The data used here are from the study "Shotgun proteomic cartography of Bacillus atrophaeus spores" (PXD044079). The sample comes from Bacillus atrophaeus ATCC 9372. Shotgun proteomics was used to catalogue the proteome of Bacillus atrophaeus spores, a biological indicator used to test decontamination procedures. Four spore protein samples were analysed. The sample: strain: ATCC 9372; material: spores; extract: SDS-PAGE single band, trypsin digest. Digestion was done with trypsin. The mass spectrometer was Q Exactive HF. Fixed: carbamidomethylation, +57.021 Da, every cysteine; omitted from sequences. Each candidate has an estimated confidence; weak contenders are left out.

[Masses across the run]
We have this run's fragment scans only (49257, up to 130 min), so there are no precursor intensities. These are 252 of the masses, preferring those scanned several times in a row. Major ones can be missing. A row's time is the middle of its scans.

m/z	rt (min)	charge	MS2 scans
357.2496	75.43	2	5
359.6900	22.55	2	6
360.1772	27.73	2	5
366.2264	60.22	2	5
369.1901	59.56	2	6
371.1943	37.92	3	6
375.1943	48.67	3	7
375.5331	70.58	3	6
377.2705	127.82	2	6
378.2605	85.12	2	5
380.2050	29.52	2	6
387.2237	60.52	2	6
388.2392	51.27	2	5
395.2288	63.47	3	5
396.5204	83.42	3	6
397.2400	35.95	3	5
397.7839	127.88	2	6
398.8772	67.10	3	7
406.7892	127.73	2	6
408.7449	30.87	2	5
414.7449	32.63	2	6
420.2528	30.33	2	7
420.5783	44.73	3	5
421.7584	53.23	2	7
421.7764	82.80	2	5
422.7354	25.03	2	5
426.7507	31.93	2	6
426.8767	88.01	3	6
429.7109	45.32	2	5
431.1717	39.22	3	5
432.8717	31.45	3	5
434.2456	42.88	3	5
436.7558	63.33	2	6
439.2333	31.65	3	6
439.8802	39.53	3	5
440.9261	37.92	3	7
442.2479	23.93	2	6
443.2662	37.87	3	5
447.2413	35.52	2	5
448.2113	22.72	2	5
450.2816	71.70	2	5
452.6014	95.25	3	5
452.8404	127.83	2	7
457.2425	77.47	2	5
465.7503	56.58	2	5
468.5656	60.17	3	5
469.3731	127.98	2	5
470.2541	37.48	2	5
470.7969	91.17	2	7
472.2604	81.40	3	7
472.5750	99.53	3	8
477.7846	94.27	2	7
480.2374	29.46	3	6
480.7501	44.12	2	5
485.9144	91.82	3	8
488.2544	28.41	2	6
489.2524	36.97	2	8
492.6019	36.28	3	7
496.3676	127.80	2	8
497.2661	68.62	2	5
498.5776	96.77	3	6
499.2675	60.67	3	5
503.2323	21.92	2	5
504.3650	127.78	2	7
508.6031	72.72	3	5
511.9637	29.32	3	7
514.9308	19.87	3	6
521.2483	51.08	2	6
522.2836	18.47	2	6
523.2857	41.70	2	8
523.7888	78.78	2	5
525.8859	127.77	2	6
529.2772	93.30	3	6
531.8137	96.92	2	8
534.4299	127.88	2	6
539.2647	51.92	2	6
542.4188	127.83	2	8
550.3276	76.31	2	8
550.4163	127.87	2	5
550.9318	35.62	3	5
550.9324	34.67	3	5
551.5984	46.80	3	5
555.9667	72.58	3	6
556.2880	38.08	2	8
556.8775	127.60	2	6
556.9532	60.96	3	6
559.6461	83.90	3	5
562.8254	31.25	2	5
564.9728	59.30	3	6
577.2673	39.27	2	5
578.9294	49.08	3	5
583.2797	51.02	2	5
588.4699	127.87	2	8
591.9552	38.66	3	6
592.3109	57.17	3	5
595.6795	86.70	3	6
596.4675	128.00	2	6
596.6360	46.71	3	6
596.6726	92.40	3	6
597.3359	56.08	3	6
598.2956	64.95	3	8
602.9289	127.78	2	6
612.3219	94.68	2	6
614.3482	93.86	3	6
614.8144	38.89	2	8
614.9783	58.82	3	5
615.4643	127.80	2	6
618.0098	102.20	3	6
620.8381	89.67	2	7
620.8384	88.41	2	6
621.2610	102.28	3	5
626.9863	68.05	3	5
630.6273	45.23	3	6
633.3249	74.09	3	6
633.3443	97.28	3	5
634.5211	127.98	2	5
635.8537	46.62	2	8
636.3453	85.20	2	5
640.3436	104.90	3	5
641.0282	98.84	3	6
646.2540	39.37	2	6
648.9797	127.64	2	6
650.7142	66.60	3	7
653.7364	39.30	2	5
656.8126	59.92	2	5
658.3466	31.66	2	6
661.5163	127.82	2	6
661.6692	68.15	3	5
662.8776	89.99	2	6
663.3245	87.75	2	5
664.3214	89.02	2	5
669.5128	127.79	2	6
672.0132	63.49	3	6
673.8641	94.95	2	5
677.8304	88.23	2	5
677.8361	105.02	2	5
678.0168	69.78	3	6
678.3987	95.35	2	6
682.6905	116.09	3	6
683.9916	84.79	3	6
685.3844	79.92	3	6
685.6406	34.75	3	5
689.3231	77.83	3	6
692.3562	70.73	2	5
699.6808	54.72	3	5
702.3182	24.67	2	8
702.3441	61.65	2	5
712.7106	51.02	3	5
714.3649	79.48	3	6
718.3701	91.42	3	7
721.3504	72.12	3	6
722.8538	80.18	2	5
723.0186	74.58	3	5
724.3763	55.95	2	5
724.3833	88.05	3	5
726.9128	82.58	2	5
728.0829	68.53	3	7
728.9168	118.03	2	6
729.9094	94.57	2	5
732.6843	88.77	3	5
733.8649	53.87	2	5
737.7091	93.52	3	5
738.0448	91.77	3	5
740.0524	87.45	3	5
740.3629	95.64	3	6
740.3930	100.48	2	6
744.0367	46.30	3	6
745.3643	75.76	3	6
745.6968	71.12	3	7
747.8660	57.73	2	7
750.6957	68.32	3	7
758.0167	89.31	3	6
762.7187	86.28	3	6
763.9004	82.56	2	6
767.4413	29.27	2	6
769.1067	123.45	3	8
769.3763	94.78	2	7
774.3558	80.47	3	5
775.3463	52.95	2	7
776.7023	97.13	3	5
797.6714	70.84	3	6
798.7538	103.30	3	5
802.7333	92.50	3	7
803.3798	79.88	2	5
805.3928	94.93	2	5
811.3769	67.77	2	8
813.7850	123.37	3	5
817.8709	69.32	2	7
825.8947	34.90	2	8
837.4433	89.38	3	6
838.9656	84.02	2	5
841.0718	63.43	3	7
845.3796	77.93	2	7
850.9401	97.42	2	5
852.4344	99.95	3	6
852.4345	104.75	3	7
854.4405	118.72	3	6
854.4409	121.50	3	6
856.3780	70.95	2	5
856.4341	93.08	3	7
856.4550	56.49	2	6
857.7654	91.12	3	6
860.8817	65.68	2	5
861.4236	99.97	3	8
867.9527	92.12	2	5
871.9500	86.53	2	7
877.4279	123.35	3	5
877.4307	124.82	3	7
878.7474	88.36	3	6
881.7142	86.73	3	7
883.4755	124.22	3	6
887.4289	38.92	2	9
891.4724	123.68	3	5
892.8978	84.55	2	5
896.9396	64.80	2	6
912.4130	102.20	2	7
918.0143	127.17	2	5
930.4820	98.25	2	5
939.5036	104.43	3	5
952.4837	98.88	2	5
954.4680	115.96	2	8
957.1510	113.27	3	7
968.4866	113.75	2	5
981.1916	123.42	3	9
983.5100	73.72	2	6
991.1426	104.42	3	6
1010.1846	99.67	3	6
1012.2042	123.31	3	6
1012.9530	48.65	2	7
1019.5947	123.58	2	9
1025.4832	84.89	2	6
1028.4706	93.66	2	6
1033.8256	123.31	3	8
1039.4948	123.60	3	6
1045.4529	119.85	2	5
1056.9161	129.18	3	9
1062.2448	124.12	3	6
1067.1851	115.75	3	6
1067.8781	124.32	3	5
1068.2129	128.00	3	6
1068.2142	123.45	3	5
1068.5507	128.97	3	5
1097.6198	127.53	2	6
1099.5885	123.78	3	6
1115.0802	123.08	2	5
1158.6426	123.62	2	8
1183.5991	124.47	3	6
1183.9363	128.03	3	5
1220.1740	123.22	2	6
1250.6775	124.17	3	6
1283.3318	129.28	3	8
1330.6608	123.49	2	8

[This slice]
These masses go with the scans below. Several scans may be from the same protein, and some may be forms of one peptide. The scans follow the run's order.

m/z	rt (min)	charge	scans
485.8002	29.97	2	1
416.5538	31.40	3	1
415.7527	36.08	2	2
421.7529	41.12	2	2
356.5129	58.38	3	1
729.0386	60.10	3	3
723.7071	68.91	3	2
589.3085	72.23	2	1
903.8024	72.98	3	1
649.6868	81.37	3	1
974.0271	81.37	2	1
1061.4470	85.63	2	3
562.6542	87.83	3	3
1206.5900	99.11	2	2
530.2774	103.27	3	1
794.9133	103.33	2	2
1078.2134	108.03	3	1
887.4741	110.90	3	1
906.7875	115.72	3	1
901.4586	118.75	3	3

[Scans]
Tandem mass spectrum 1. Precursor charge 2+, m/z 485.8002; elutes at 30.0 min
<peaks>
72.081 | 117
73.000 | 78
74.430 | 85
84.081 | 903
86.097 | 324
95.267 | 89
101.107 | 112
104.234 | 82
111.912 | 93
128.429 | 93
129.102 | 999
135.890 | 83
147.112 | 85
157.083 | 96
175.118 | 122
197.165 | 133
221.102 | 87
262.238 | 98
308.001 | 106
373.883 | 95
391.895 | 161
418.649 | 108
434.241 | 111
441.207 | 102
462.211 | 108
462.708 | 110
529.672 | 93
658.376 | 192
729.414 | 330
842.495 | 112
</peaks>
Best match: KIAPELTAK (prob. 99%)
Source protein: Lipoprotein (BATR1942_14285, A0ABN3ZES5)
Peak assignments:
| m/z | ion |
|---|---|
| 84.081 | imm K-NH3 |
| 86.097 | imm L/I |
| 101.107 | a1 |
| 129.102 | y1-H2O |
| 147.112 | y1 |
| 658.376 | y6 |
| 729.414 | y7 |
| 842.495 | y8 |

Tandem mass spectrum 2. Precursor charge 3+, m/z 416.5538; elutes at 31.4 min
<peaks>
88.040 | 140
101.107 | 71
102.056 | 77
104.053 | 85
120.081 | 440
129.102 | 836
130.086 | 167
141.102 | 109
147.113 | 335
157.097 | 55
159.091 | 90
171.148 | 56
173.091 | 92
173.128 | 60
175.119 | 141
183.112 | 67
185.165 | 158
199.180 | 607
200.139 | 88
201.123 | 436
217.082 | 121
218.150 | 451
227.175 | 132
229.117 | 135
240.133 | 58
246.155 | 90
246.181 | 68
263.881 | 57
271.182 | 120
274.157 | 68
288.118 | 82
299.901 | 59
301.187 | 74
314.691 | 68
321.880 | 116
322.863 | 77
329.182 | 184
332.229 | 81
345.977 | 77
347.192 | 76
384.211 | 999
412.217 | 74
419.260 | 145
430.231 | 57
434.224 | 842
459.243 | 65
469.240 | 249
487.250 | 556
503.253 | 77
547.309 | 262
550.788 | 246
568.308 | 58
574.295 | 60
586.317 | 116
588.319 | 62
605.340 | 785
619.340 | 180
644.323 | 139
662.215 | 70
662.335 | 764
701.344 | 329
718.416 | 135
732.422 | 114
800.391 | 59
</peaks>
Best match: KTAEGVDLSEAK (prob. 99%)
Source protein: Electron transfer flavoprotein subunit alpha (BATR1942_12020, A0ABM5LZP2)
Peak assignments:
| m/z | ion |
|---|---|
| 88.040 | imm D |
| 101.107 | a1 |
| 102.056 | imm E |
| 129.102 | y1-H2O |
| 130.086 | y1-NH3 |
| 147.113 | y1 |
| 157.097 | internal GV |
| 173.091 | internal TA |
| 200.139 | y2-H2O |
| 201.123 | y2-NH3 |
| 217.082 | internal SE |
| 218.150 | y2 |
| 229.117 | internal DL |
| 274.157 | y5^2+ |
| 288.118 | internal SEA |
| 301.187 | b3 |
| 329.182 | y3-H2O |
| 347.192 | y3 |
| 412.217 | b4-H2O |
| 430.231 | b4 |
| 434.224 | y4 |
| 469.240 | b5-H2O |
| 487.250 | b5 |
| 547.309 | y5 |
| 568.308 | b6-H2O |
| 586.317 | b6 |
| 644.323 | y6-H2O |
| 662.335 | y6 |
| 701.344 | b7 |

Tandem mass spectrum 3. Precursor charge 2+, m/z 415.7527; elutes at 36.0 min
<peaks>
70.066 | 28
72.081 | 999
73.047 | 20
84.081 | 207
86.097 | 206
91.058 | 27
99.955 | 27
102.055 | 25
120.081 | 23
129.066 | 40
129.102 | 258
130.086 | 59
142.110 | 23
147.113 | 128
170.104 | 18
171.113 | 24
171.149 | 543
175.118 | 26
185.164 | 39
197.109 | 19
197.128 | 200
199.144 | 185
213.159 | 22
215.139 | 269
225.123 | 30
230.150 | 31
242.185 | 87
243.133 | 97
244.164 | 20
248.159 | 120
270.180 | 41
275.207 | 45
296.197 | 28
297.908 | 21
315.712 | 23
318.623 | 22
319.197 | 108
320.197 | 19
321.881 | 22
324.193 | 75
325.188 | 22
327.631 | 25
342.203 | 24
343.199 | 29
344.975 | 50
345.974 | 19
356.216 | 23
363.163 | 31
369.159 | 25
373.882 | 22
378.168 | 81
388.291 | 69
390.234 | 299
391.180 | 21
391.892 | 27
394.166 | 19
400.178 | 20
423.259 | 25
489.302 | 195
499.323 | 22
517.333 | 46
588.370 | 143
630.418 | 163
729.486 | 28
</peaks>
Best match: EIVVAATK (prob. 99%)
Source protein: Lipoprotein (BATR1942_14285, A0ABN3ZES5)
Peak assignments:
| m/z | ion |
|---|---|
| 72.081 | imm V |
| 84.081 | imm K-NH3 |
| 86.097 | imm L/I |
| 102.055 | a1 |
| 129.102 | y1-H2O |
| 130.086 | y1-NH3 |
| 147.113 | y1 |
| 171.113 | internal VA |
| 185.164 | internal IV-CO |
| 213.159 | internal IV |
| 215.139 | a2 |
| 225.123 | b2-H2O |
| 230.150 | y2-H2O |
| 243.133 | b2 |
| 248.159 | y2 |
| 270.180 | internal VVA |
| 319.197 | y3 |
| 324.193 | b3-H2O |
| 342.203 | b3 |
| 343.199 | internal VAAT |
| 390.234 | y4 |
| 423.259 | b4-H2O |
| 489.302 | y5 |
| 588.370 | y6 |
Probably co-isolated: VVIELKK/2 at m/z 414.78, with b2 199.144, y2 275.207, y3 388.291, y4 517.333, y5 630.418, y6 729.486

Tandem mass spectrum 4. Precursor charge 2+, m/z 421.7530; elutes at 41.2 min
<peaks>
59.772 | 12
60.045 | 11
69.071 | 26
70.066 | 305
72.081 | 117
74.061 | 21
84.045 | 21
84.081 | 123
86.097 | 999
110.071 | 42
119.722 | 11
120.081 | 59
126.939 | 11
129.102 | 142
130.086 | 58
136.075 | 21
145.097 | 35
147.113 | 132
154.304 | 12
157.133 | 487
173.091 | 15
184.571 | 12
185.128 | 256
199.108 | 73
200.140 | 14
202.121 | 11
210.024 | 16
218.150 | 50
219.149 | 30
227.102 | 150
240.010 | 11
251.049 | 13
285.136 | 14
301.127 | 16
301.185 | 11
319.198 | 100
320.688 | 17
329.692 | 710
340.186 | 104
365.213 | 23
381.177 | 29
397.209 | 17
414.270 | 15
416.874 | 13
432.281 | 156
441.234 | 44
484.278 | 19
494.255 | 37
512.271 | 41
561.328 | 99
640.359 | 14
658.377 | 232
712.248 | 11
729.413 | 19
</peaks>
Relative to scan 1, the neutral mass is about 128.09 Da lighter. Shared peaks include scan 1's y1, y6 and y7.
Best match: IAPELTAK (prob. 99%)
Source protein: Lipoprotein (BATR1942_14285, A0ABN3ZES5)
Peak assignments:
| m/z | ion |
|---|---|
| 70.066 | imm P |
| 74.061 | imm T |
| 84.045 | imm E-H2O |
| 84.081 | imm K-NH3 |
| 86.097 | imm L/I |
| 129.102 | y1-H2O |
| 130.086 | y1-NH3 |
| 145.097 | internal TA-CO |
| 147.113 | y1 |
| 157.133 | a2 |
| 173.091 | internal TA |
| 185.128 | b2 |
| 199.108 | internal PE-CO |
| 200.140 | y2-H2O |
| 218.150 | y2 |
| 227.102 | internal PE |
| 301.185 | y3-H2O |
| 319.198 | y3 |
| 320.688 | y6-H2O^2+ |
| 329.692 | y6^2+ |
| 340.186 | internal PEL |
| 365.213 | y7^2+ |
| 414.270 | y4-H2O |
| 432.281 | y4 |
| 441.234 | internal PELT |
| 512.271 | internal PELTA |
| 561.328 | y5 |
| 658.377 | y6 |
| 729.413 | y7 |

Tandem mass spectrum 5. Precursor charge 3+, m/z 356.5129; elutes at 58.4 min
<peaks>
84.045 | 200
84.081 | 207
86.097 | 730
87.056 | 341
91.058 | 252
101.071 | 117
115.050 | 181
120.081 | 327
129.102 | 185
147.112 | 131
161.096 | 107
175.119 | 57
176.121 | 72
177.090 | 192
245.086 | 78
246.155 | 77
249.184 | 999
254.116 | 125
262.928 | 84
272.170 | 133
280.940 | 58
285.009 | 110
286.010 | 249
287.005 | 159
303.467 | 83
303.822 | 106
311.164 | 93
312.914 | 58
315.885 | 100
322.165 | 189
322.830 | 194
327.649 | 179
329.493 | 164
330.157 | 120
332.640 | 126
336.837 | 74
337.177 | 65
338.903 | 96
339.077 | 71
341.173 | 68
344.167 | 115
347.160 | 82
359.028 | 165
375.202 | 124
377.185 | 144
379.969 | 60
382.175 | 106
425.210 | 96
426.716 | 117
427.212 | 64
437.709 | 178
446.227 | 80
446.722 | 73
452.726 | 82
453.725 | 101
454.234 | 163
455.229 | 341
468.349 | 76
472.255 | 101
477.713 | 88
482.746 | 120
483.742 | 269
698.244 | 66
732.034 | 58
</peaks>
Best match: unknown

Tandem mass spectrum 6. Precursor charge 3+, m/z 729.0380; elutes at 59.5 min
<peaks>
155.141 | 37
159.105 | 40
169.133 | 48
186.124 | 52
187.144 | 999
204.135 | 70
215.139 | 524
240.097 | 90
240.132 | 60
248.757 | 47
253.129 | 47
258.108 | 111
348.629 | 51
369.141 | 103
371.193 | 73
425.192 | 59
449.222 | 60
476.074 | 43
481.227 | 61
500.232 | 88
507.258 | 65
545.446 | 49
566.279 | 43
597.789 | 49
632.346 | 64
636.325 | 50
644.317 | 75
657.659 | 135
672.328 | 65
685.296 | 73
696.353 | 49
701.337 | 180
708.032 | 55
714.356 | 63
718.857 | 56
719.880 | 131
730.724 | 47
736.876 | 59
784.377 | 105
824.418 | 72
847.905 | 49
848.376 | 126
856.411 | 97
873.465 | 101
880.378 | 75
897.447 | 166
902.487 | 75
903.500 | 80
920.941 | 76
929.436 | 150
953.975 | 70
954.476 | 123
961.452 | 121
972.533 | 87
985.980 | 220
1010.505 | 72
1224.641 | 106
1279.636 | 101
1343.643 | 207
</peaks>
Best match: TIIEQEKPDAVIM(ox)GHTAMGK (prob. 99%)
Source protein: Electron transfer flavoprotein subunit alpha (BATR1942_12020, A0ABM5LZP2)
Peak assignments:
| m/z | ion |
|---|---|
| 186.124 | y2-H2O |
| 187.144 | a2 |
| 204.135 | y2 |
| 215.139 | b2 |
| 240.097 | internal EQ-H2O |
| 258.108 | internal EQ |
| 371.193 | internal IEQ |
| 481.227 | y9^2+ |
| 500.232 | internal IEQE |
| 507.258 | y5 |
| 566.279 | y11^2+ |
| 644.317 | y6 |
| 657.659 | y18^3+ |
| 672.328 | y13^2+ |
| 696.353 | b6-H2O |
| 701.337 | y7 |
| 714.356 | b6 |
| 784.377 | y8-CH4SO |
| 848.376 | y8 |
| 856.411 | y16-NH3^2+ |
| 897.447 | y17-CH4SO^2+ |
| 920.941 | y17-NH3^2+ |
| 929.436 | y17^2+ |
| 961.452 | y9 |
| 985.980 | y18^2+ |
| 1224.641 | b11 |
| 1279.636 | y13-CH4SO |
| 1343.643 | y13 |

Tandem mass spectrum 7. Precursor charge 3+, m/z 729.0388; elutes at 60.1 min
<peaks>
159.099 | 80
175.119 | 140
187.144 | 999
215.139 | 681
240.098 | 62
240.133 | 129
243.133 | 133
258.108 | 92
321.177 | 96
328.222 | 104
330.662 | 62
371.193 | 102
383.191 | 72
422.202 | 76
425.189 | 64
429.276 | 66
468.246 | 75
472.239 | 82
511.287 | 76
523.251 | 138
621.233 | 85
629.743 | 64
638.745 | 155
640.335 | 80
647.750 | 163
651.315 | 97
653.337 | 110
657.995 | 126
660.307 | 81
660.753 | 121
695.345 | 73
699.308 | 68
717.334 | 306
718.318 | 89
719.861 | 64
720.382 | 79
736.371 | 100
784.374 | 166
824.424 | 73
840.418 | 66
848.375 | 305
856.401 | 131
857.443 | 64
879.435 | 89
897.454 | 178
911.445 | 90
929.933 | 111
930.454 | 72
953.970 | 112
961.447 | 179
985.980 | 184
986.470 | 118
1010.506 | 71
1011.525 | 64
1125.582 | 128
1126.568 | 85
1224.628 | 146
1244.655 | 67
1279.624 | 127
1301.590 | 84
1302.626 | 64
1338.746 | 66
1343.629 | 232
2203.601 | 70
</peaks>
The same precursor as scan 6. A modification may sit on another residue here, which would move the fragments between the two sites. Recurring here: that scan's b2, b11, y8, y9, y13 and y18^2+.
Best match: TIIEQEKPDAVIMGHTAM(ox)GK (prob. 99%)
Source protein: Electron transfer flavoprotein subunit alpha (BATR1942_12020, A0ABM5LZP2)
Peak assignments:
| m/z | ion |
|---|---|
| 187.144 | a2 |
| 215.139 | b2 |
| 240.098 | internal EQ-H2O |
| 243.133 | internal IE |
| 258.108 | internal EQ |
| 328.222 | b3 |
| 330.662 | y6^2+ |
| 371.193 | internal IEQ |
| 383.191 | internal PDAV |
| 422.202 | y4 |
| 523.251 | y5 |
| 653.337 | y7-CH4SO |
| 660.307 | y6 |
| 699.308 | y7-H2O |
| 717.334 | y7 |
| 736.371 | y14^2+ |
| 784.374 | y8-CH4SO |
| 848.375 | y8 |
| 856.401 | y16-NH3^2+ |
| 897.454 | y9-CH4SO |
| 961.447 | y9 |
| 985.980 | y18^2+ |
| 1125.582 | b10 |
| 1224.628 | b11 |
| 1343.629 | y13 |

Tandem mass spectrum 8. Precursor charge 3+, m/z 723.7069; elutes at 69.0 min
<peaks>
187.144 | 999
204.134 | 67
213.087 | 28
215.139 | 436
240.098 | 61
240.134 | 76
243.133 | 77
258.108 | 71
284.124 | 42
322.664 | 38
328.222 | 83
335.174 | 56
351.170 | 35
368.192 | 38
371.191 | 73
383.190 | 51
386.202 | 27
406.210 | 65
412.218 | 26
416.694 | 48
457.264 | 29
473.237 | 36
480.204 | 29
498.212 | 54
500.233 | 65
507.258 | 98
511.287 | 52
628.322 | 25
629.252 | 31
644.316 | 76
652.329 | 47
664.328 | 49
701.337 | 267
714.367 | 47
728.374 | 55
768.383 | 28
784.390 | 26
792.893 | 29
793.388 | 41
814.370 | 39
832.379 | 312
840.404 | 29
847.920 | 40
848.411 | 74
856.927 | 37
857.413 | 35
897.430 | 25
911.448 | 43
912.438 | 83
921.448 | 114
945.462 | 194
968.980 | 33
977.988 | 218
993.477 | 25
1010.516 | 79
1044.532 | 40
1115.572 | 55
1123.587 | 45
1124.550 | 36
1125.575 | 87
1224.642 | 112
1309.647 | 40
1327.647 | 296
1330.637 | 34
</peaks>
Relative to scan 6, the neutral mass is about 15.99 Da lighter. Shared peaks include scan 6's b2, b6, b11, y2, y5, y6 and y7. Moved by the same mass, divided by the ion's charge: that scan's y8 to 832.379, y9 to 945.462, y9^2+ to 473.237, y13 to 1327.647, y13^2+ to 664.328.
Best match: TIIEQEKPDAVIMGHTAMGK (prob. 99%)
Source protein: Electron transfer flavoprotein subunit alpha (BATR1942_12020, A0ABM5LZP2)
Peak assignments:
| m/z | ion |
|---|---|
| 187.144 | a2 |
| 204.134 | y2 |
| 213.087 | internal PD |
| 215.139 | b2 |
| 240.098 | internal EQ-H2O |
| 243.133 | internal IE |
| 258.108 | internal EQ |
| 284.124 | internal PDA |
| 322.664 | y6^2+ |
| 328.222 | b3 |
| 335.174 | y3 |
| 351.170 | y7^2+ |
| 368.192 | internal QEK-H2O |
| 371.191 | internal IEQ |
| 383.190 | internal PDAV |
| 386.202 | internal QEK |
| 406.210 | y4 |
| 412.218 | internal KPDA |
| 416.694 | y8^2+ |
| 457.264 | b4 |
| 473.237 | y9^2+ |
| 500.233 | internal IEQE |
| 507.258 | y5 |
| 644.316 | y6 |
| 652.329 | y18^3+ |
| 664.328 | y13^2+ |
| 701.337 | y7 |
| 714.367 | b6 |
| 728.374 | y14^2+ |
| 784.390 | y15-NH3^2+ |
| 792.893 | y15^2+ |
| 793.388 | y15^2+ M+1 |
| 814.370 | y8-H2O |
| 832.379 | y8 |
| 847.920 | y16-H2O^2+ |
| 848.411 | y16-NH3^2+ |
| 856.927 | y16^2+ |
| 912.438 | y17-H2O^2+ |
| 921.448 | y17^2+ |
| 945.462 | y9 |
| 968.980 | y18-H2O^2+ |
| 977.988 | y18^2+ |
| 1044.532 | y10 |
| 1115.572 | y11 |
| 1125.575 | b10 |
| 1224.642 | b11 |
| 1309.647 | y13-H2O |
| 1327.647 | y13 |

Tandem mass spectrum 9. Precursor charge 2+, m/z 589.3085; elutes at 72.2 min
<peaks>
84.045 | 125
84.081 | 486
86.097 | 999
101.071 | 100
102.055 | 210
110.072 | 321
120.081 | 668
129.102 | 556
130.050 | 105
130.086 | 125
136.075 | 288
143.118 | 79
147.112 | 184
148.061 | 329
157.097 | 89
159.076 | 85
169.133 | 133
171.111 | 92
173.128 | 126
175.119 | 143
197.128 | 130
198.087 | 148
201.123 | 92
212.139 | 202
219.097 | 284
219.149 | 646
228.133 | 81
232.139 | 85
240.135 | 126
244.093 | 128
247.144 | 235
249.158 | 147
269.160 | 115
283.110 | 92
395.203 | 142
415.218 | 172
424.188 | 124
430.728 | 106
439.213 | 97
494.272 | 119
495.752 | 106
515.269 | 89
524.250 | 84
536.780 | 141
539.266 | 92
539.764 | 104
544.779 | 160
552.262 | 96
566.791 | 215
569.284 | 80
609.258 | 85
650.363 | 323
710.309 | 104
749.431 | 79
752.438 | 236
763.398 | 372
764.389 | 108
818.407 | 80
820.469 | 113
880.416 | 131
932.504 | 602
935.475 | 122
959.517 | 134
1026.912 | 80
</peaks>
Best match: KYDGSVLPVAE (prob. 90%)
Source protein: Lipoprotein (BATR1942_14285, A0ABN3ZES5)
Peak assignments:
| m/z | ion |
|---|---|
| 84.045 | imm E-H2O |
| 84.081 | imm K-NH3 |
| 86.097 | imm L/I |
| 102.055 | imm E |
| 130.050 | y1-H2O |
| 136.075 | imm Y |
| 148.061 | y1 |
| 219.097 | y2 |
| 415.218 | y4 |
| 430.728 | b8^2+ |
| 763.398 | b7 |
| 959.517 | b9 |

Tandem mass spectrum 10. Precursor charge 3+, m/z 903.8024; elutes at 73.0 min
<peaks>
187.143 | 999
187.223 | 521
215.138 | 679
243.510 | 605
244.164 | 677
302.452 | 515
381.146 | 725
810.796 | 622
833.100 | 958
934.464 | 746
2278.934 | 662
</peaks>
Best match: TIIEQEKPDAVIMGHTAMGKDLSPK (prob. 60%)
Source protein: Electron transfer flavoprotein subunit alpha (BATR1942_12020, A0ABM5LZP2), if the peptide is right
Peak assignments:
| m/z | ion |
|---|---|
| 187.143 | a2 |
| 215.138 | b2 |
| 244.164 | y2 |
| 934.464 | y18^2+ |

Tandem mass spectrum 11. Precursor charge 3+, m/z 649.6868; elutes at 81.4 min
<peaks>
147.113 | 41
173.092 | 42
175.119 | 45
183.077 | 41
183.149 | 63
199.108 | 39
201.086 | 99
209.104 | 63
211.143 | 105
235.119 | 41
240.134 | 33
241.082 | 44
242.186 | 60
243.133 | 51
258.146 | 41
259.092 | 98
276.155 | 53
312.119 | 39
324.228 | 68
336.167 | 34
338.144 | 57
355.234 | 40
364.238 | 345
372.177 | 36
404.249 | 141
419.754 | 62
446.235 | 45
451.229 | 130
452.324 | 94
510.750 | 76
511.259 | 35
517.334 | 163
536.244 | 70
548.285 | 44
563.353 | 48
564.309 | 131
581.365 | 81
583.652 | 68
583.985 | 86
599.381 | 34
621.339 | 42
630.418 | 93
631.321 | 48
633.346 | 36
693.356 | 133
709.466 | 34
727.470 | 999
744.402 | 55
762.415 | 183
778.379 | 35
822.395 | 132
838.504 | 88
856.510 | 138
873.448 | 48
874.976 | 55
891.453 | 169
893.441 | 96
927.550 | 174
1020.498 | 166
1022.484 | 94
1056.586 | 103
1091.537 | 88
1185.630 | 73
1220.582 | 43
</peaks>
Best match: TPHAEILEEAEPLLKEK (prob. 99%)
Source protein: Lipoprotein (BATR1942_14285, A0ABN3ZES5)
Peak assignments:
| m/z | ion |
|---|---|
| 147.113 | y1 |
| 173.092 | internal AE-CO |
| 183.077 | internal AE-H2O |
| 183.149 | internal PL-CO |
| 199.108 | b2 |
| 201.086 | internal AE |
| 209.104 | internal HA |
| 211.143 | internal PL |
| 235.119 | internal PH |
| 241.082 | internal EE-H2O |
| 242.186 | internal LK |
| 243.133 | internal EI |
| 258.146 | y2-H2O |
| 259.092 | internal EE |
| 276.155 | y2 |
| 324.228 | internal PLL |
| 336.167 | b3 |
| 338.144 | internal HAE |
| 355.234 | y6-H2O^2+ |
| 364.238 | y6^2+ |
| 372.177 | internal LEE |
| 404.249 | y3 |
| 419.754 | y7-H2O^2+ |
| 446.235 | b8^2+ |
| 451.229 | internal HAEI |
| 452.324 | internal PLLK |
| 510.750 | b9^2+ |
| 517.334 | y4 |
| 536.244 | b5 |
| 548.285 | internal PHAEI |
| 581.365 | internal PLLKE |
| 583.652 | y15^3+ |
| 583.985 | y15^3+ M+1 |
| 630.418 | y5 |
| 631.321 | b6-H2O |
| 709.466 | y6-H2O |
| 727.470 | y6 |
| 744.402 | b7-H2O |
| 762.415 | b7 |
| 838.504 | y7-H2O |
| 856.510 | y7 |
| 873.448 | b8-H2O |
| 874.976 | y15^2+ |
| 891.453 | b8 |
| 927.550 | y8 |
| 1020.498 | b9 |
| 1056.586 | y9 |
| 1091.537 | b10 |
| 1185.630 | y10 |
| 1220.582 | b11 |

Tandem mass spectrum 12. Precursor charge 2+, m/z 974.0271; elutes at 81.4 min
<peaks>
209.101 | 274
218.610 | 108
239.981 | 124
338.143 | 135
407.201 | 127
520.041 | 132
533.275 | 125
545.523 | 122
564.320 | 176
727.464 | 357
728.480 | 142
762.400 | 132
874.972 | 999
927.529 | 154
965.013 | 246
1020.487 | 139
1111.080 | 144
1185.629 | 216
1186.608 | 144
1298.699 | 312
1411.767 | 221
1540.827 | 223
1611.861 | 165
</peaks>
The same neutral mass as scan 11, at another charge and at about the same time. The peaks in common include that scan's b7, b9, y6, y8, y10 and y15^2+.
Best match: TPHAEILEEAEPLLKEK (prob. 90%)
Source protein: Lipoprotein (BATR1942_14285, A0ABN3ZES5)
Peak assignments:
| m/z | ion |
|---|---|
| 209.101 | internal HA |
| 338.143 | internal HAE |
| 407.201 | b4 |
| 727.464 | y6 |
| 762.400 | b7 |
| 874.972 | y15^2+ |
| 927.529 | y8 |
| 965.013 | parent-H2O^2+ |
| 1020.487 | b9 |
| 1185.629 | y10 |
| 1298.699 | y11 |
| 1411.767 | y12 |
| 1540.827 | y13 |
| 1611.861 | y14 |

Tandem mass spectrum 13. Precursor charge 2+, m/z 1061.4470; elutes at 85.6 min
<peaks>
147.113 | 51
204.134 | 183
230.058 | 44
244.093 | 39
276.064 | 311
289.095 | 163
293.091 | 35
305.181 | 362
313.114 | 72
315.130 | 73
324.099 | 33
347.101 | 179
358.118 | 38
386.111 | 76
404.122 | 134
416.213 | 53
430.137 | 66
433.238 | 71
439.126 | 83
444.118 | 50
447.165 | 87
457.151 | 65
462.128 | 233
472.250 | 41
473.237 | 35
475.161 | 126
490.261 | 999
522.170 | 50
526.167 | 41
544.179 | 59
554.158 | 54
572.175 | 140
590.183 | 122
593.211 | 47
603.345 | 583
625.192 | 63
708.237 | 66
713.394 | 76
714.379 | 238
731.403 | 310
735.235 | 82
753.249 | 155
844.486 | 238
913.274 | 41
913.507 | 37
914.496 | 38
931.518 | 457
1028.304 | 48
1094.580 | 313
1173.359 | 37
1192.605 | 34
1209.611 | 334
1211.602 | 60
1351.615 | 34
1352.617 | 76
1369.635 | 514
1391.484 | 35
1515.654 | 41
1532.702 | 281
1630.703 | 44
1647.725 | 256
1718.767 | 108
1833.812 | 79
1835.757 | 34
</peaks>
Best match: GACDADYCDYSLQIGQTGK (prob. 99%)
Source protein: Electron transfer flavoprotein subunit alpha (BATR1942_12020, A0ABM5LZP2)
Peak assignments:
| m/z | ion |
|---|---|
| 147.113 | y1 |
| 204.134 | y2 |
| 276.064 | internal CD |
| 289.095 | b3 |
| 305.181 | y3 |
| 324.099 | internal YC |
| 347.101 | internal ACD |
| 386.111 | b4-H2O |
| 404.122 | b4 |
| 416.213 | y4-NH3 |
| 433.238 | y4 |
| 439.126 | internal DYC |
| 447.165 | a5 |
| 457.151 | b5-H2O |
| 462.128 | internal CDAD |
| 472.250 | y5-H2O |
| 473.237 | y5-NH3 |
| 475.161 | b5 |
| 490.261 | y5 |
| 554.158 | internal DYCD |
| 572.175 | b6-H2O |
| 590.183 | b6 |
| 603.345 | y6 |
| 713.394 | y7-H2O |
| 714.379 | y7-NH3 |
| 731.403 | y7 |
| 735.235 | b7-H2O |
| 753.249 | b7 |
| 844.486 | y8 |
| 913.274 | b8 |
| 913.507 | y9-H2O |
| 914.496 | y9-NH3 |
| 931.518 | y9 |
| 1028.304 | b9 |
| 1094.580 | y10 |
| 1173.359 | b10-H2O |
| 1209.611 | y11 |
| 1352.617 | y12-NH3 |
| 1369.635 | y12 |
| 1391.484 | b12 |
| 1532.702 | y13 |
| 1630.703 | y14-NH3 |
| 1647.725 | y14 |
| 1718.767 | y15 |

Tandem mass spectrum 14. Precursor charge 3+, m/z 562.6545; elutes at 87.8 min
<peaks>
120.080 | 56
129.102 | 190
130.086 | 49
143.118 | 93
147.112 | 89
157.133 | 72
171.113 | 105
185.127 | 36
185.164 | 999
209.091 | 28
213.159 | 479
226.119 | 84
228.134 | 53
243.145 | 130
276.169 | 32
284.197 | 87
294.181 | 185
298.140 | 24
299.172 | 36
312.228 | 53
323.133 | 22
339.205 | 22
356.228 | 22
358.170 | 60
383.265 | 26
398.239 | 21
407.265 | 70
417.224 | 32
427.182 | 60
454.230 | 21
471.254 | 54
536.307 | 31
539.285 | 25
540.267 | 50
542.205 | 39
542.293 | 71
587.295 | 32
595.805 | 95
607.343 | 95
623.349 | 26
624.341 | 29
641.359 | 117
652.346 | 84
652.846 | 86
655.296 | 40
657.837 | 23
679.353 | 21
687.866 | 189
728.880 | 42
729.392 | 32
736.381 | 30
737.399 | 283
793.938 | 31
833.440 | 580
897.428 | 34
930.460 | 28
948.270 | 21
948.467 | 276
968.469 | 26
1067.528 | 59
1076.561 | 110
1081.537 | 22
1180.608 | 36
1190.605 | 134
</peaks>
Best match: VIVAINKDPEAEIFK (prob. 99%)
Source protein: Electron transfer flavoprotein subunit alpha (BATR1942_12020, A0ABM5LZP2)
Peak assignments:
| m/z | ion |
|---|---|
| 120.080 | imm F |
| 129.102 | y1-H2O |
| 130.086 | y1-NH3 |
| 143.118 | internal VA-CO |
| 147.112 | y1 |
| 157.133 | internal AI-CO |
| 171.113 | internal VA |
| 185.127 | internal AI |
| 185.164 | a2 |
| 213.159 | b2 |
| 228.134 | internal IN |
| 243.145 | internal NK |
| 276.169 | y2-H2O |
| 284.197 | internal IVA |
| 294.181 | y2 |
| 298.140 | internal PEA |
| 299.172 | internal AIN |
| 312.228 | b3 |
| 356.228 | internal INK |
| 358.170 | internal NKD |
| 383.265 | b4 |
| 398.239 | internal VAIN |
| 407.265 | y3 |
| 417.224 | y7^2+ |
| 427.182 | internal PEAE |
| 471.254 | internal INKD |
| 536.307 | y4 |
| 540.267 | internal PEAEI |
| 587.295 | y10-NH3^2+ |
| 595.805 | y10^2+ |
| 607.343 | y5 |
| 652.346 | y11^2+ |
| 652.846 | y11^2+ M+1 |
| 679.353 | y12-NH3^2+ |
| 687.866 | y12^2+ |
| 728.880 | y13-NH3^2+ |
| 736.381 | y6 |
| 737.399 | y13^2+ |
| 793.938 | y14^2+ |
| 833.440 | y7 |
| 930.460 | y8-H2O |
| 948.467 | y8 |
| 1076.561 | y9 |
| 1190.605 | y10 |

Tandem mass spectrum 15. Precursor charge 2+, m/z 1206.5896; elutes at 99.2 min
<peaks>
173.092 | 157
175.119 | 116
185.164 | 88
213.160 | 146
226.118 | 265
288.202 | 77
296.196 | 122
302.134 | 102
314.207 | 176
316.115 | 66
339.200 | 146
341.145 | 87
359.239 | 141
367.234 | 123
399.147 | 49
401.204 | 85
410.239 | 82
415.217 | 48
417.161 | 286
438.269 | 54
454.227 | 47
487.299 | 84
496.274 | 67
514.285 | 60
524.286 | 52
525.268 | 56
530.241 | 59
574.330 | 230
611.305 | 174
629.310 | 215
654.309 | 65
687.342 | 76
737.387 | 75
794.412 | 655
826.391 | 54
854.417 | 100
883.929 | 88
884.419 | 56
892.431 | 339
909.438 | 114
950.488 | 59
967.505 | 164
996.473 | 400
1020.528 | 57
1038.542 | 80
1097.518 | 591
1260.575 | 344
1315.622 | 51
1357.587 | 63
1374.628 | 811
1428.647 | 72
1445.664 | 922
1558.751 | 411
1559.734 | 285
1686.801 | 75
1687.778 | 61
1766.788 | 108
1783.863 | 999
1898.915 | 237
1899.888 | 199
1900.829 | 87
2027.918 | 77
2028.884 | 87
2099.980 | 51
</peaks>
Best match: VLTAEDPQLANYTSDGYSQALR (prob. 99%)
Source protein: Electron transfer flavoprotein subunit alpha (BATR1942_12020, A0ABM5LZP2)
Peak assignments:
| m/z | ion |
|---|---|
| 173.092 | internal TA |
| 175.119 | y1 |
| 185.164 | a2 |
| 213.160 | b2 |
| 226.118 | internal PQ |
| 288.202 | y2 |
| 296.196 | b3-H2O |
| 302.134 | internal TAE |
| 314.207 | b3 |
| 316.115 | internal AED |
| 339.200 | internal PQL |
| 341.145 | internal DPQ |
| 359.239 | y3 |
| 367.234 | b4-H2O |
| 410.239 | internal PQLA |
| 415.217 | internal LTAE |
| 417.161 | internal TAED |
| 454.227 | internal DPQL |
| 487.299 | y4 |
| 496.274 | b5-H2O |
| 514.285 | b5 |
| 574.330 | y5 |
| 611.305 | b6-H2O |
| 629.310 | b6 |
| 687.342 | internal PQLANY |
| 737.387 | y6 |
| 794.412 | y7 |
| 854.417 | b8 |
| 883.929 | y16-NH3^2+ |
| 892.431 | y16^2+ |
| 909.438 | y8 |
| 950.488 | b9-NH3 |
| 967.505 | b9 |
| 996.473 | y9 |
| 1020.528 | b10-H2O |
| 1038.542 | b10 |
| 1097.518 | y10 |
| 1260.575 | y11 |
| 1357.587 | y12-NH3 |
| 1374.628 | y12 |
| 1428.647 | y13-NH3 |
| 1445.664 | y13 |
| 1558.751 | y14 |
| 1686.801 | y15 |
| 1783.863 | y16 |
| 2027.918 | y18 |

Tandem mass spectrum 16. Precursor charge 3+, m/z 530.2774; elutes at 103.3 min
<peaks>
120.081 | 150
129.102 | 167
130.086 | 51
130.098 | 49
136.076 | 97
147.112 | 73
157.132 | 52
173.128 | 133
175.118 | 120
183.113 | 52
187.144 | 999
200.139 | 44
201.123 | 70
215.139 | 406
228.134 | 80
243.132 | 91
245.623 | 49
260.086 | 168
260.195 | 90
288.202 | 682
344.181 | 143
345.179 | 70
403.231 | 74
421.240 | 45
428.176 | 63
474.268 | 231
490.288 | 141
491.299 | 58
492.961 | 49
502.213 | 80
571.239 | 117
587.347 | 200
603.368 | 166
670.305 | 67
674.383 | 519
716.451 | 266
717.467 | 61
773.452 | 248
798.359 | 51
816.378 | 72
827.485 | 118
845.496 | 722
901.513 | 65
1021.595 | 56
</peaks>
Best match: SGDIESVQVSIADLR (prob. 99%)
Source protein: Electron transfer flavoprotein subunit alpha (BATR1942_12020, A0ABM5LZP2)
Peak assignments:
| m/z | ion |
|---|---|
| 175.118 | y1 |
| 260.086 | b3 |
| 288.202 | y2 |
| 403.231 | y3 |
| 474.268 | y4 |
| 502.213 | b5 |
| 571.239 | b6-H2O |
| 587.347 | y5 |
| 670.305 | b7-H2O |
| 674.383 | y6 |
| 773.452 | y7 |
| 798.359 | b8-H2O |
| 816.378 | b8 |
| 901.513 | y8 |

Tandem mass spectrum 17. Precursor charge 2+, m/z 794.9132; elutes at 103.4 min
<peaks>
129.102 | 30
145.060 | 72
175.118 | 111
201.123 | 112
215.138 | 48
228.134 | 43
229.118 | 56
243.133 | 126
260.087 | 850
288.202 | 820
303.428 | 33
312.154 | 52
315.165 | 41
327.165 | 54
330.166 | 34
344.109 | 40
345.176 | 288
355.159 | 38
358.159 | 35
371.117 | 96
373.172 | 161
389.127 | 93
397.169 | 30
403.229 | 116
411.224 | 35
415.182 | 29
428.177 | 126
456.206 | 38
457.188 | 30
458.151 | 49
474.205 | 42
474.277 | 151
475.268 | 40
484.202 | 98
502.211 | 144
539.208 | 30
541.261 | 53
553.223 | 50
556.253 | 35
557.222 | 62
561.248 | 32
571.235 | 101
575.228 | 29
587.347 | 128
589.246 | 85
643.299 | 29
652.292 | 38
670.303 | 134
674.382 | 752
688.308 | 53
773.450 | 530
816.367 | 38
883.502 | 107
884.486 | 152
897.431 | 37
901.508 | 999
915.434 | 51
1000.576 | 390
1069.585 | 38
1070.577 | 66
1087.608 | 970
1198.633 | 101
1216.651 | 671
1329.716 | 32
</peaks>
Same neutral mass as scan 16, at another charge and at about the same time. Shared peaks include scan 16's b8, y1, y2, y3, y5, y6, y7 and y8.
Best match: SGDIESVQVSIADLR (prob. 99%)
Source protein: Electron transfer flavoprotein subunit alpha (BATR1942_12020, A0ABM5LZP2)
Peak assignments:
| m/z | ion |
|---|---|
| 145.060 | b2 |
| 175.118 | y1 |
| 201.123 | internal SI |
| 215.138 | internal IE-CO |
| 228.134 | internal VQ |
| 229.118 | internal DI |
| 243.133 | internal IE |
| 260.087 | b3 |
| 288.202 | y2 |
| 312.154 | internal IES-H2O |
| 315.165 | internal SVQ |
| 330.166 | internal IES |
| 345.176 | a4 |
| 355.159 | b4-H2O |
| 358.159 | internal DIE |
| 373.172 | b4 |
| 403.229 | y3 |
| 415.182 | internal GDIE |
| 484.202 | b5-H2O |
| 502.211 | b5 |
| 561.248 | a6 |
| 571.235 | b6-H2O |
| 587.347 | y5 |
| 589.246 | b6 |
| 670.303 | b7-H2O |
| 674.382 | y6 |
| 688.308 | b7 |
| 773.450 | y7 |
| 816.367 | b8 |
| 883.502 | y8-H2O |
| 884.486 | y8-NH3 |
| 897.431 | b9-H2O |
| 901.508 | y8 |
| 915.434 | b9 |
| 1000.576 | y9 |
| 1070.577 | y10-NH3 |
| 1087.608 | y10 |
| 1198.633 | y11-H2O |
| 1216.651 | y11 |

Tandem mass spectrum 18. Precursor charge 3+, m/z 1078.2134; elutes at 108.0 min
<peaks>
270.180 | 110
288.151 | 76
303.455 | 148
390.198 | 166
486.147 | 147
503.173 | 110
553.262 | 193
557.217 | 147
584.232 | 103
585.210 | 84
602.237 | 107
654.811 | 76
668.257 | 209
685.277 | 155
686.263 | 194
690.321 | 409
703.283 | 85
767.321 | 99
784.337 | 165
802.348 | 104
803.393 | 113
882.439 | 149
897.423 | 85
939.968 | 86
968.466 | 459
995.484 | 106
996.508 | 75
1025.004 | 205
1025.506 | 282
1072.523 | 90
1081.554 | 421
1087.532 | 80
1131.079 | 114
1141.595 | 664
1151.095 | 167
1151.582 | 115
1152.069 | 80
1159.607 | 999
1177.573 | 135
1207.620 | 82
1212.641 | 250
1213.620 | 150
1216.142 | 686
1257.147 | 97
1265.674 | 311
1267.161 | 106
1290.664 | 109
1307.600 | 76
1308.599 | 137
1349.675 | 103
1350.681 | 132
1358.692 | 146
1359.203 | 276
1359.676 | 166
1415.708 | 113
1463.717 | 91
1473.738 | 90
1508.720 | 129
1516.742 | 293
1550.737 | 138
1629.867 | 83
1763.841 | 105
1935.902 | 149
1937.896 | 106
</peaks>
Best match: TVSDNGEVIGVLIGDNVSNHAPQLIHYGADK (prob. 99%)
Source protein: Electron transfer flavoprotein subunit alpha (BATR1942_12020, A0ABM5LZP2)
Peak assignments:
| m/z | ion |
|---|---|
| 270.180 | internal VIG |
| 288.151 | b3 |
| 390.198 | y4 |
| 553.262 | y5 |
| 557.217 | b6-NH3 |
| 685.277 | b7-H2O |
| 686.263 | b7-NH3 |
| 690.321 | y6 |
| 703.283 | b7 |
| 784.337 | b8-H2O |
| 802.348 | b8 |
| 803.393 | y7 |
| 882.439 | y16^2+ |
| 897.423 | b9-H2O |
| 939.968 | y17^2+ |
| 968.466 | y18^2+ |
| 1025.004 | y19^2+ |
| 1025.506 | y19^2+ M+1 |
| 1072.523 | parent-NH3^3+ |
| 1081.554 | y20^2+ |
| 1131.079 | y21^2+ |
| 1141.595 | y10 |
| 1151.095 | y22-NH3^2+ |
| 1159.607 | y22^2+ |
| 1207.620 | y23-NH3^2+ |
| 1212.641 | y11 |
| 1216.142 | y23^2+ |
| 1257.147 | y24-NH3^2+ |
| 1265.674 | y24^2+ |
| 1349.675 | y12 |
| 1350.681 | y12 M+1 |
| 1358.692 | y26^2+ |
| 1359.203 | y26^2+ M+1 |
| 1415.708 | y27^2+ |
| 1463.717 | y13 |
| 1516.742 | y29^2+ |
| 1550.737 | y14 |
| 1763.841 | y16 |
| 1935.902 | y18 |

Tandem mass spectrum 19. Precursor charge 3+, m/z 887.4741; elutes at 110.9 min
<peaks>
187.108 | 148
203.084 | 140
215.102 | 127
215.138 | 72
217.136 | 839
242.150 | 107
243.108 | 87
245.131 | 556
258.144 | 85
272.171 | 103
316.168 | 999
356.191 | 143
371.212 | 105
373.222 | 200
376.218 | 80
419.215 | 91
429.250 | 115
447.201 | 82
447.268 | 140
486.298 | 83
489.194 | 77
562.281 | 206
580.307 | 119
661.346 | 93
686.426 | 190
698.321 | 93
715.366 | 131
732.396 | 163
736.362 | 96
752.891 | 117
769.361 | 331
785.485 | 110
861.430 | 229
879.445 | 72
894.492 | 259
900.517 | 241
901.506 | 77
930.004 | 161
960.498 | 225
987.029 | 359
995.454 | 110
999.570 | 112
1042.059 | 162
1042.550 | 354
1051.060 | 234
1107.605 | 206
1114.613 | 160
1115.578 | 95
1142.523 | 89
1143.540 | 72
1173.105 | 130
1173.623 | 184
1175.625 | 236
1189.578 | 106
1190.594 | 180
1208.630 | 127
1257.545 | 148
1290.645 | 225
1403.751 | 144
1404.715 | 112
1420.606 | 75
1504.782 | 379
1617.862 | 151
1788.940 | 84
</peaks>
Best match: MLAMLQNAGLITLDSKVEAVDATQK (prob. 99%)
Source protein: Lipoprotein (BATR1942_14285, A0ABN3ZES5)
Peak assignments:
| m/z | ion |
|---|---|
| 187.108 | internal VD-CO |
| 203.084 | internal AM |
| 215.102 | internal VD |
| 215.138 | internal IT |
| 217.136 | a2 |
| 242.150 | internal LQ |
| 243.108 | internal QN |
| 245.131 | b2 |
| 258.144 | y2-NH3 |
| 316.168 | b3 |
| 356.191 | internal LQN |
| 376.218 | y3 |
| 419.215 | a4 |
| 429.250 | y4-H2O |
| 447.201 | b4 |
| 562.281 | y5 |
| 661.346 | y6 |
| 715.366 | y7-NH3 |
| 732.396 | y7 |
| 752.891 | y14^2+ |
| 861.430 | y8 |
| 894.492 | y17^2+ |
| 930.004 | y18^2+ |
| 960.498 | y9 |
| 987.029 | y19^2+ |
| 1042.059 | y20-H2O^2+ |
| 1042.550 | y20-NH3^2+ |
| 1051.060 | y20^2+ |
| 1107.605 | y21^2+ |
| 1173.105 | y22^2+ |
| 1175.625 | y11 |
| 1208.630 | y23^2+ |
| 1290.645 | y12 |
| 1403.751 | y13 |
| 1504.782 | y14 |
| 1617.862 | y15 |

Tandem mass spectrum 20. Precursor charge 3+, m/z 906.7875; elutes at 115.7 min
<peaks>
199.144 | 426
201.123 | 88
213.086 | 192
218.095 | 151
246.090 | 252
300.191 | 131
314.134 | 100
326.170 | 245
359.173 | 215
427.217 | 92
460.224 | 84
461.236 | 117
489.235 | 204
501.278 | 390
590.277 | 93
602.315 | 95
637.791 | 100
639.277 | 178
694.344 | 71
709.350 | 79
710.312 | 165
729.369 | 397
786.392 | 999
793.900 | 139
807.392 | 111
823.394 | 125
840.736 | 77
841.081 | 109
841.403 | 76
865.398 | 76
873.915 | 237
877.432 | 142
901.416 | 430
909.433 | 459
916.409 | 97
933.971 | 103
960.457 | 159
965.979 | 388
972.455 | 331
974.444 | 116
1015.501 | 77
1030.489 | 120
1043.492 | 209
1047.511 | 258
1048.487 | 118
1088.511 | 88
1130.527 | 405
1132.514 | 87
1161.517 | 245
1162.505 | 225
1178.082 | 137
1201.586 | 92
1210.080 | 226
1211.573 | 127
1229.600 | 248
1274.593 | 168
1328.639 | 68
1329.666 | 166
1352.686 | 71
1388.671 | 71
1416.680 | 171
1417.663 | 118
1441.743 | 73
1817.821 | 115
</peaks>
Best match: VVTPDLYIACGISGAIQHLAGM(ox)SNSK (prob. 99%)
Source protein: Electron transfer flavoprotein subunit alpha (BATR1942_12020, A0ABM5LZP2)
Peak assignments:
| m/z | ion |
|---|---|
| 199.144 | b2 |
| 300.191 | b3 |
| 314.134 | internal TPD |
| 326.170 | internal PDL |
| 427.217 | internal TPDL |
| 489.235 | internal PDLY |
| 602.315 | internal PDLYI |
| 639.277 | y6 |
| 710.312 | y7 |
| 793.900 | y16^2+ |
| 823.394 | y8 |
| 865.398 | y17-NH3^2+ |
| 873.915 | y17^2+ |
| 877.432 | y18-CH4SO^2+ |
| 909.433 | y18^2+ |
| 933.971 | y19-CH4SO^2+ |
| 960.457 | y9 |
| 965.979 | y19^2+ |
| 1015.501 | y20-CH4SO^2+ |
| 1047.511 | y20^2+ |
| 1088.511 | y10 |
| 1178.082 | y23-CH4SO^2+ |
| 1201.586 | y11 |
| 1210.080 | y23^2+ |
| 1329.666 | y13 |
| 1352.686 | y14-CH4SO |
| 1416.680 | y14 |

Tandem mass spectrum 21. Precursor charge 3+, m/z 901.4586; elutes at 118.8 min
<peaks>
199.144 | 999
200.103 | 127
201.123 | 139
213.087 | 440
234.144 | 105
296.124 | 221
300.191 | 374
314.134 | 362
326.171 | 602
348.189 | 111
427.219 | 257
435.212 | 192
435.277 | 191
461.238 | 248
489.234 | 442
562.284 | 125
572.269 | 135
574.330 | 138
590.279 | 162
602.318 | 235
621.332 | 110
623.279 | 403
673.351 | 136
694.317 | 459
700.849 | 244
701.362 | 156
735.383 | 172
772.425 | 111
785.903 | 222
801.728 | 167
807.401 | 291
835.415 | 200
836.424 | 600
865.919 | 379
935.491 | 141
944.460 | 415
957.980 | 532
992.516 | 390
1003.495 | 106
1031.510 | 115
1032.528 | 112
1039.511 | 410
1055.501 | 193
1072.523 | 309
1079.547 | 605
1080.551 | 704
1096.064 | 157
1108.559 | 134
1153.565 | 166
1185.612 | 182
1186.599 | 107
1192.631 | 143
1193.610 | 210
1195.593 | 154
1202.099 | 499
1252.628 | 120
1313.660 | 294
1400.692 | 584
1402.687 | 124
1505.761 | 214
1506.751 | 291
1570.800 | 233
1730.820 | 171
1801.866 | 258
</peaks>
Against scan 20, this peptide measures about 15.99 Da lighter. The peaks in common include that scan's b2 and b3. Shifted by that mass: scan 20's y6 to 623.279, y7 to 694.317, y8 to 807.401, y9 to 944.460, y10 to 1072.523.
Best match: VVTPDLYIACGISGAIQHLAGMSNSK (prob. 99%)
Source protein: Electron transfer flavoprotein subunit alpha (BATR1942_12020, A0ABM5LZP2)
Peak assignments:
| m/z | ion |
|---|---|
| 199.144 | b2 |
| 201.123 | internal VT |
| 213.087 | internal PD |
| 234.144 | y2 |
| 296.124 | internal TPD-H2O |
| 300.191 | b3 |
| 314.134 | internal TPD |
| 326.171 | internal PDL |
| 348.189 | y3 |
| 427.219 | internal TPDL |
| 489.234 | internal PDLY |
| 602.318 | internal PDLYI |
| 623.279 | y6 |
| 673.351 | internal PDLYIA |
| 694.317 | y7 |
| 700.849 | y14^2+ |
| 785.903 | y16^2+ |
| 801.728 | y23^3+ |
| 807.401 | y8 |
| 835.415 | y24^3+ |
| 865.919 | y17^2+ |
| 944.460 | y9 |
| 957.980 | y19^2+ |
| 1039.511 | y20^2+ |
| 1055.501 | y10-NH3 |
| 1072.523 | y10 |
| 1153.565 | y22^2+ |
| 1185.612 | y11 |
| 1202.099 | y23^2+ |
| 1313.660 | y13 |
| 1400.692 | y14 |
| 1570.800 | y16 |
| 1730.820 | y17 |
| 1801.866 | y18 |

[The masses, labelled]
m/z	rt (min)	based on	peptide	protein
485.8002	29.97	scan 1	KIAPELTAK	Lipoprotein (A0ABN3ZES5)
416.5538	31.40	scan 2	KTAEGVDLSEAK	Electron transfer flavoprotein subunit alpha (A0ABM5LZP2)
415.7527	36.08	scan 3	EIVVAATK	Lipoprotein (A0ABN3ZES5)
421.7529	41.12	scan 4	IAPELTAK	Lipoprotein (A0ABN3ZES5)
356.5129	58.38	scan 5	not assigned	-
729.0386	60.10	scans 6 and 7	TIIEQEKPDAVIM(ox)GHTAMGK	Electron transfer flavoprotein subunit alpha (A0ABM5LZP2)
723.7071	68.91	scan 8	TIIEQEKPDAVIMGHTAMGK	Electron transfer flavoprotein subunit alpha (A0ABM5LZP2)
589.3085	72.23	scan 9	KYDGSVLPVAE	Lipoprotein (A0ABN3ZES5)
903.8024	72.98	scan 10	TIIEQEKPDAVIMGHTAMGKDLSPK (uncertain)	Electron transfer flavoprotein subunit alpha (A0ABM5LZP2), if the peptide is right
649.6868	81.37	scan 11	TPHAEILEEAEPLLKEK	Lipoprotein (A0ABN3ZES5)
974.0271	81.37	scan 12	TPHAEILEEAEPLLKEK	Lipoprotein (A0ABN3ZES5)
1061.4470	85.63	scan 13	GACDADYCDYSLQIGQTGK	Electron transfer flavoprotein subunit alpha (A0ABM5LZP2)
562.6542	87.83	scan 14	VIVAINKDPEAEIFK	Electron transfer flavoprotein subunit alpha (A0ABM5LZP2)
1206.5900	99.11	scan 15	VLTAEDPQLANYTSDGYSQALR	Electron transfer flavoprotein subunit alpha (A0ABM5LZP2)
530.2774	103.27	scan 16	SGDIESVQVSIADLR	Electron transfer flavoprotein subunit alpha (A0ABM5LZP2)
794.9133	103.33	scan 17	SGDIESVQVSIADLR	Electron transfer flavoprotein subunit alpha (A0ABM5LZP2)
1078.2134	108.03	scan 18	TVSDNGEVIGVLIGDNVSNHAPQLIHYGADK	Electron transfer flavoprotein subunit alpha (A0ABM5LZP2)
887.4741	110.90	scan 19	MLAMLQNAGLITLDSKVEAVDATQK	Lipoprotein (A0ABN3ZES5)
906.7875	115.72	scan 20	VVTPDLYIACGISGAIQHLAGM(ox)SNSK	Electron transfer flavoprotein subunit alpha (A0ABM5LZP2)
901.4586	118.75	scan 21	VVTPDLYIACGISGAIQHLAGMSNSK	Electron transfer flavoprotein subunit alpha (A0ABM5LZP2)

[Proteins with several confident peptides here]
- Scans 1, 3, 4, 9, 11, 12 and 19: 6 peptides of Lipoprotein (BATR1942_14285, A0ABN3ZES5). These scans cover residues 30-54, 143-167, 180-188 and 262-272 of its 272 residues.
- Scans 2, 6, 7, 8, 13, 14, 15, 16, 17, 18, 20 and 21: 8 peptides of Electron transfer flavoprotein subunit alpha (BATR1942_12020, A0ABM5LZP2). These scans cover residues 29-101, 170-184, 193-204 and 238-297 of its 325 residues. Scan 10 may belong here too.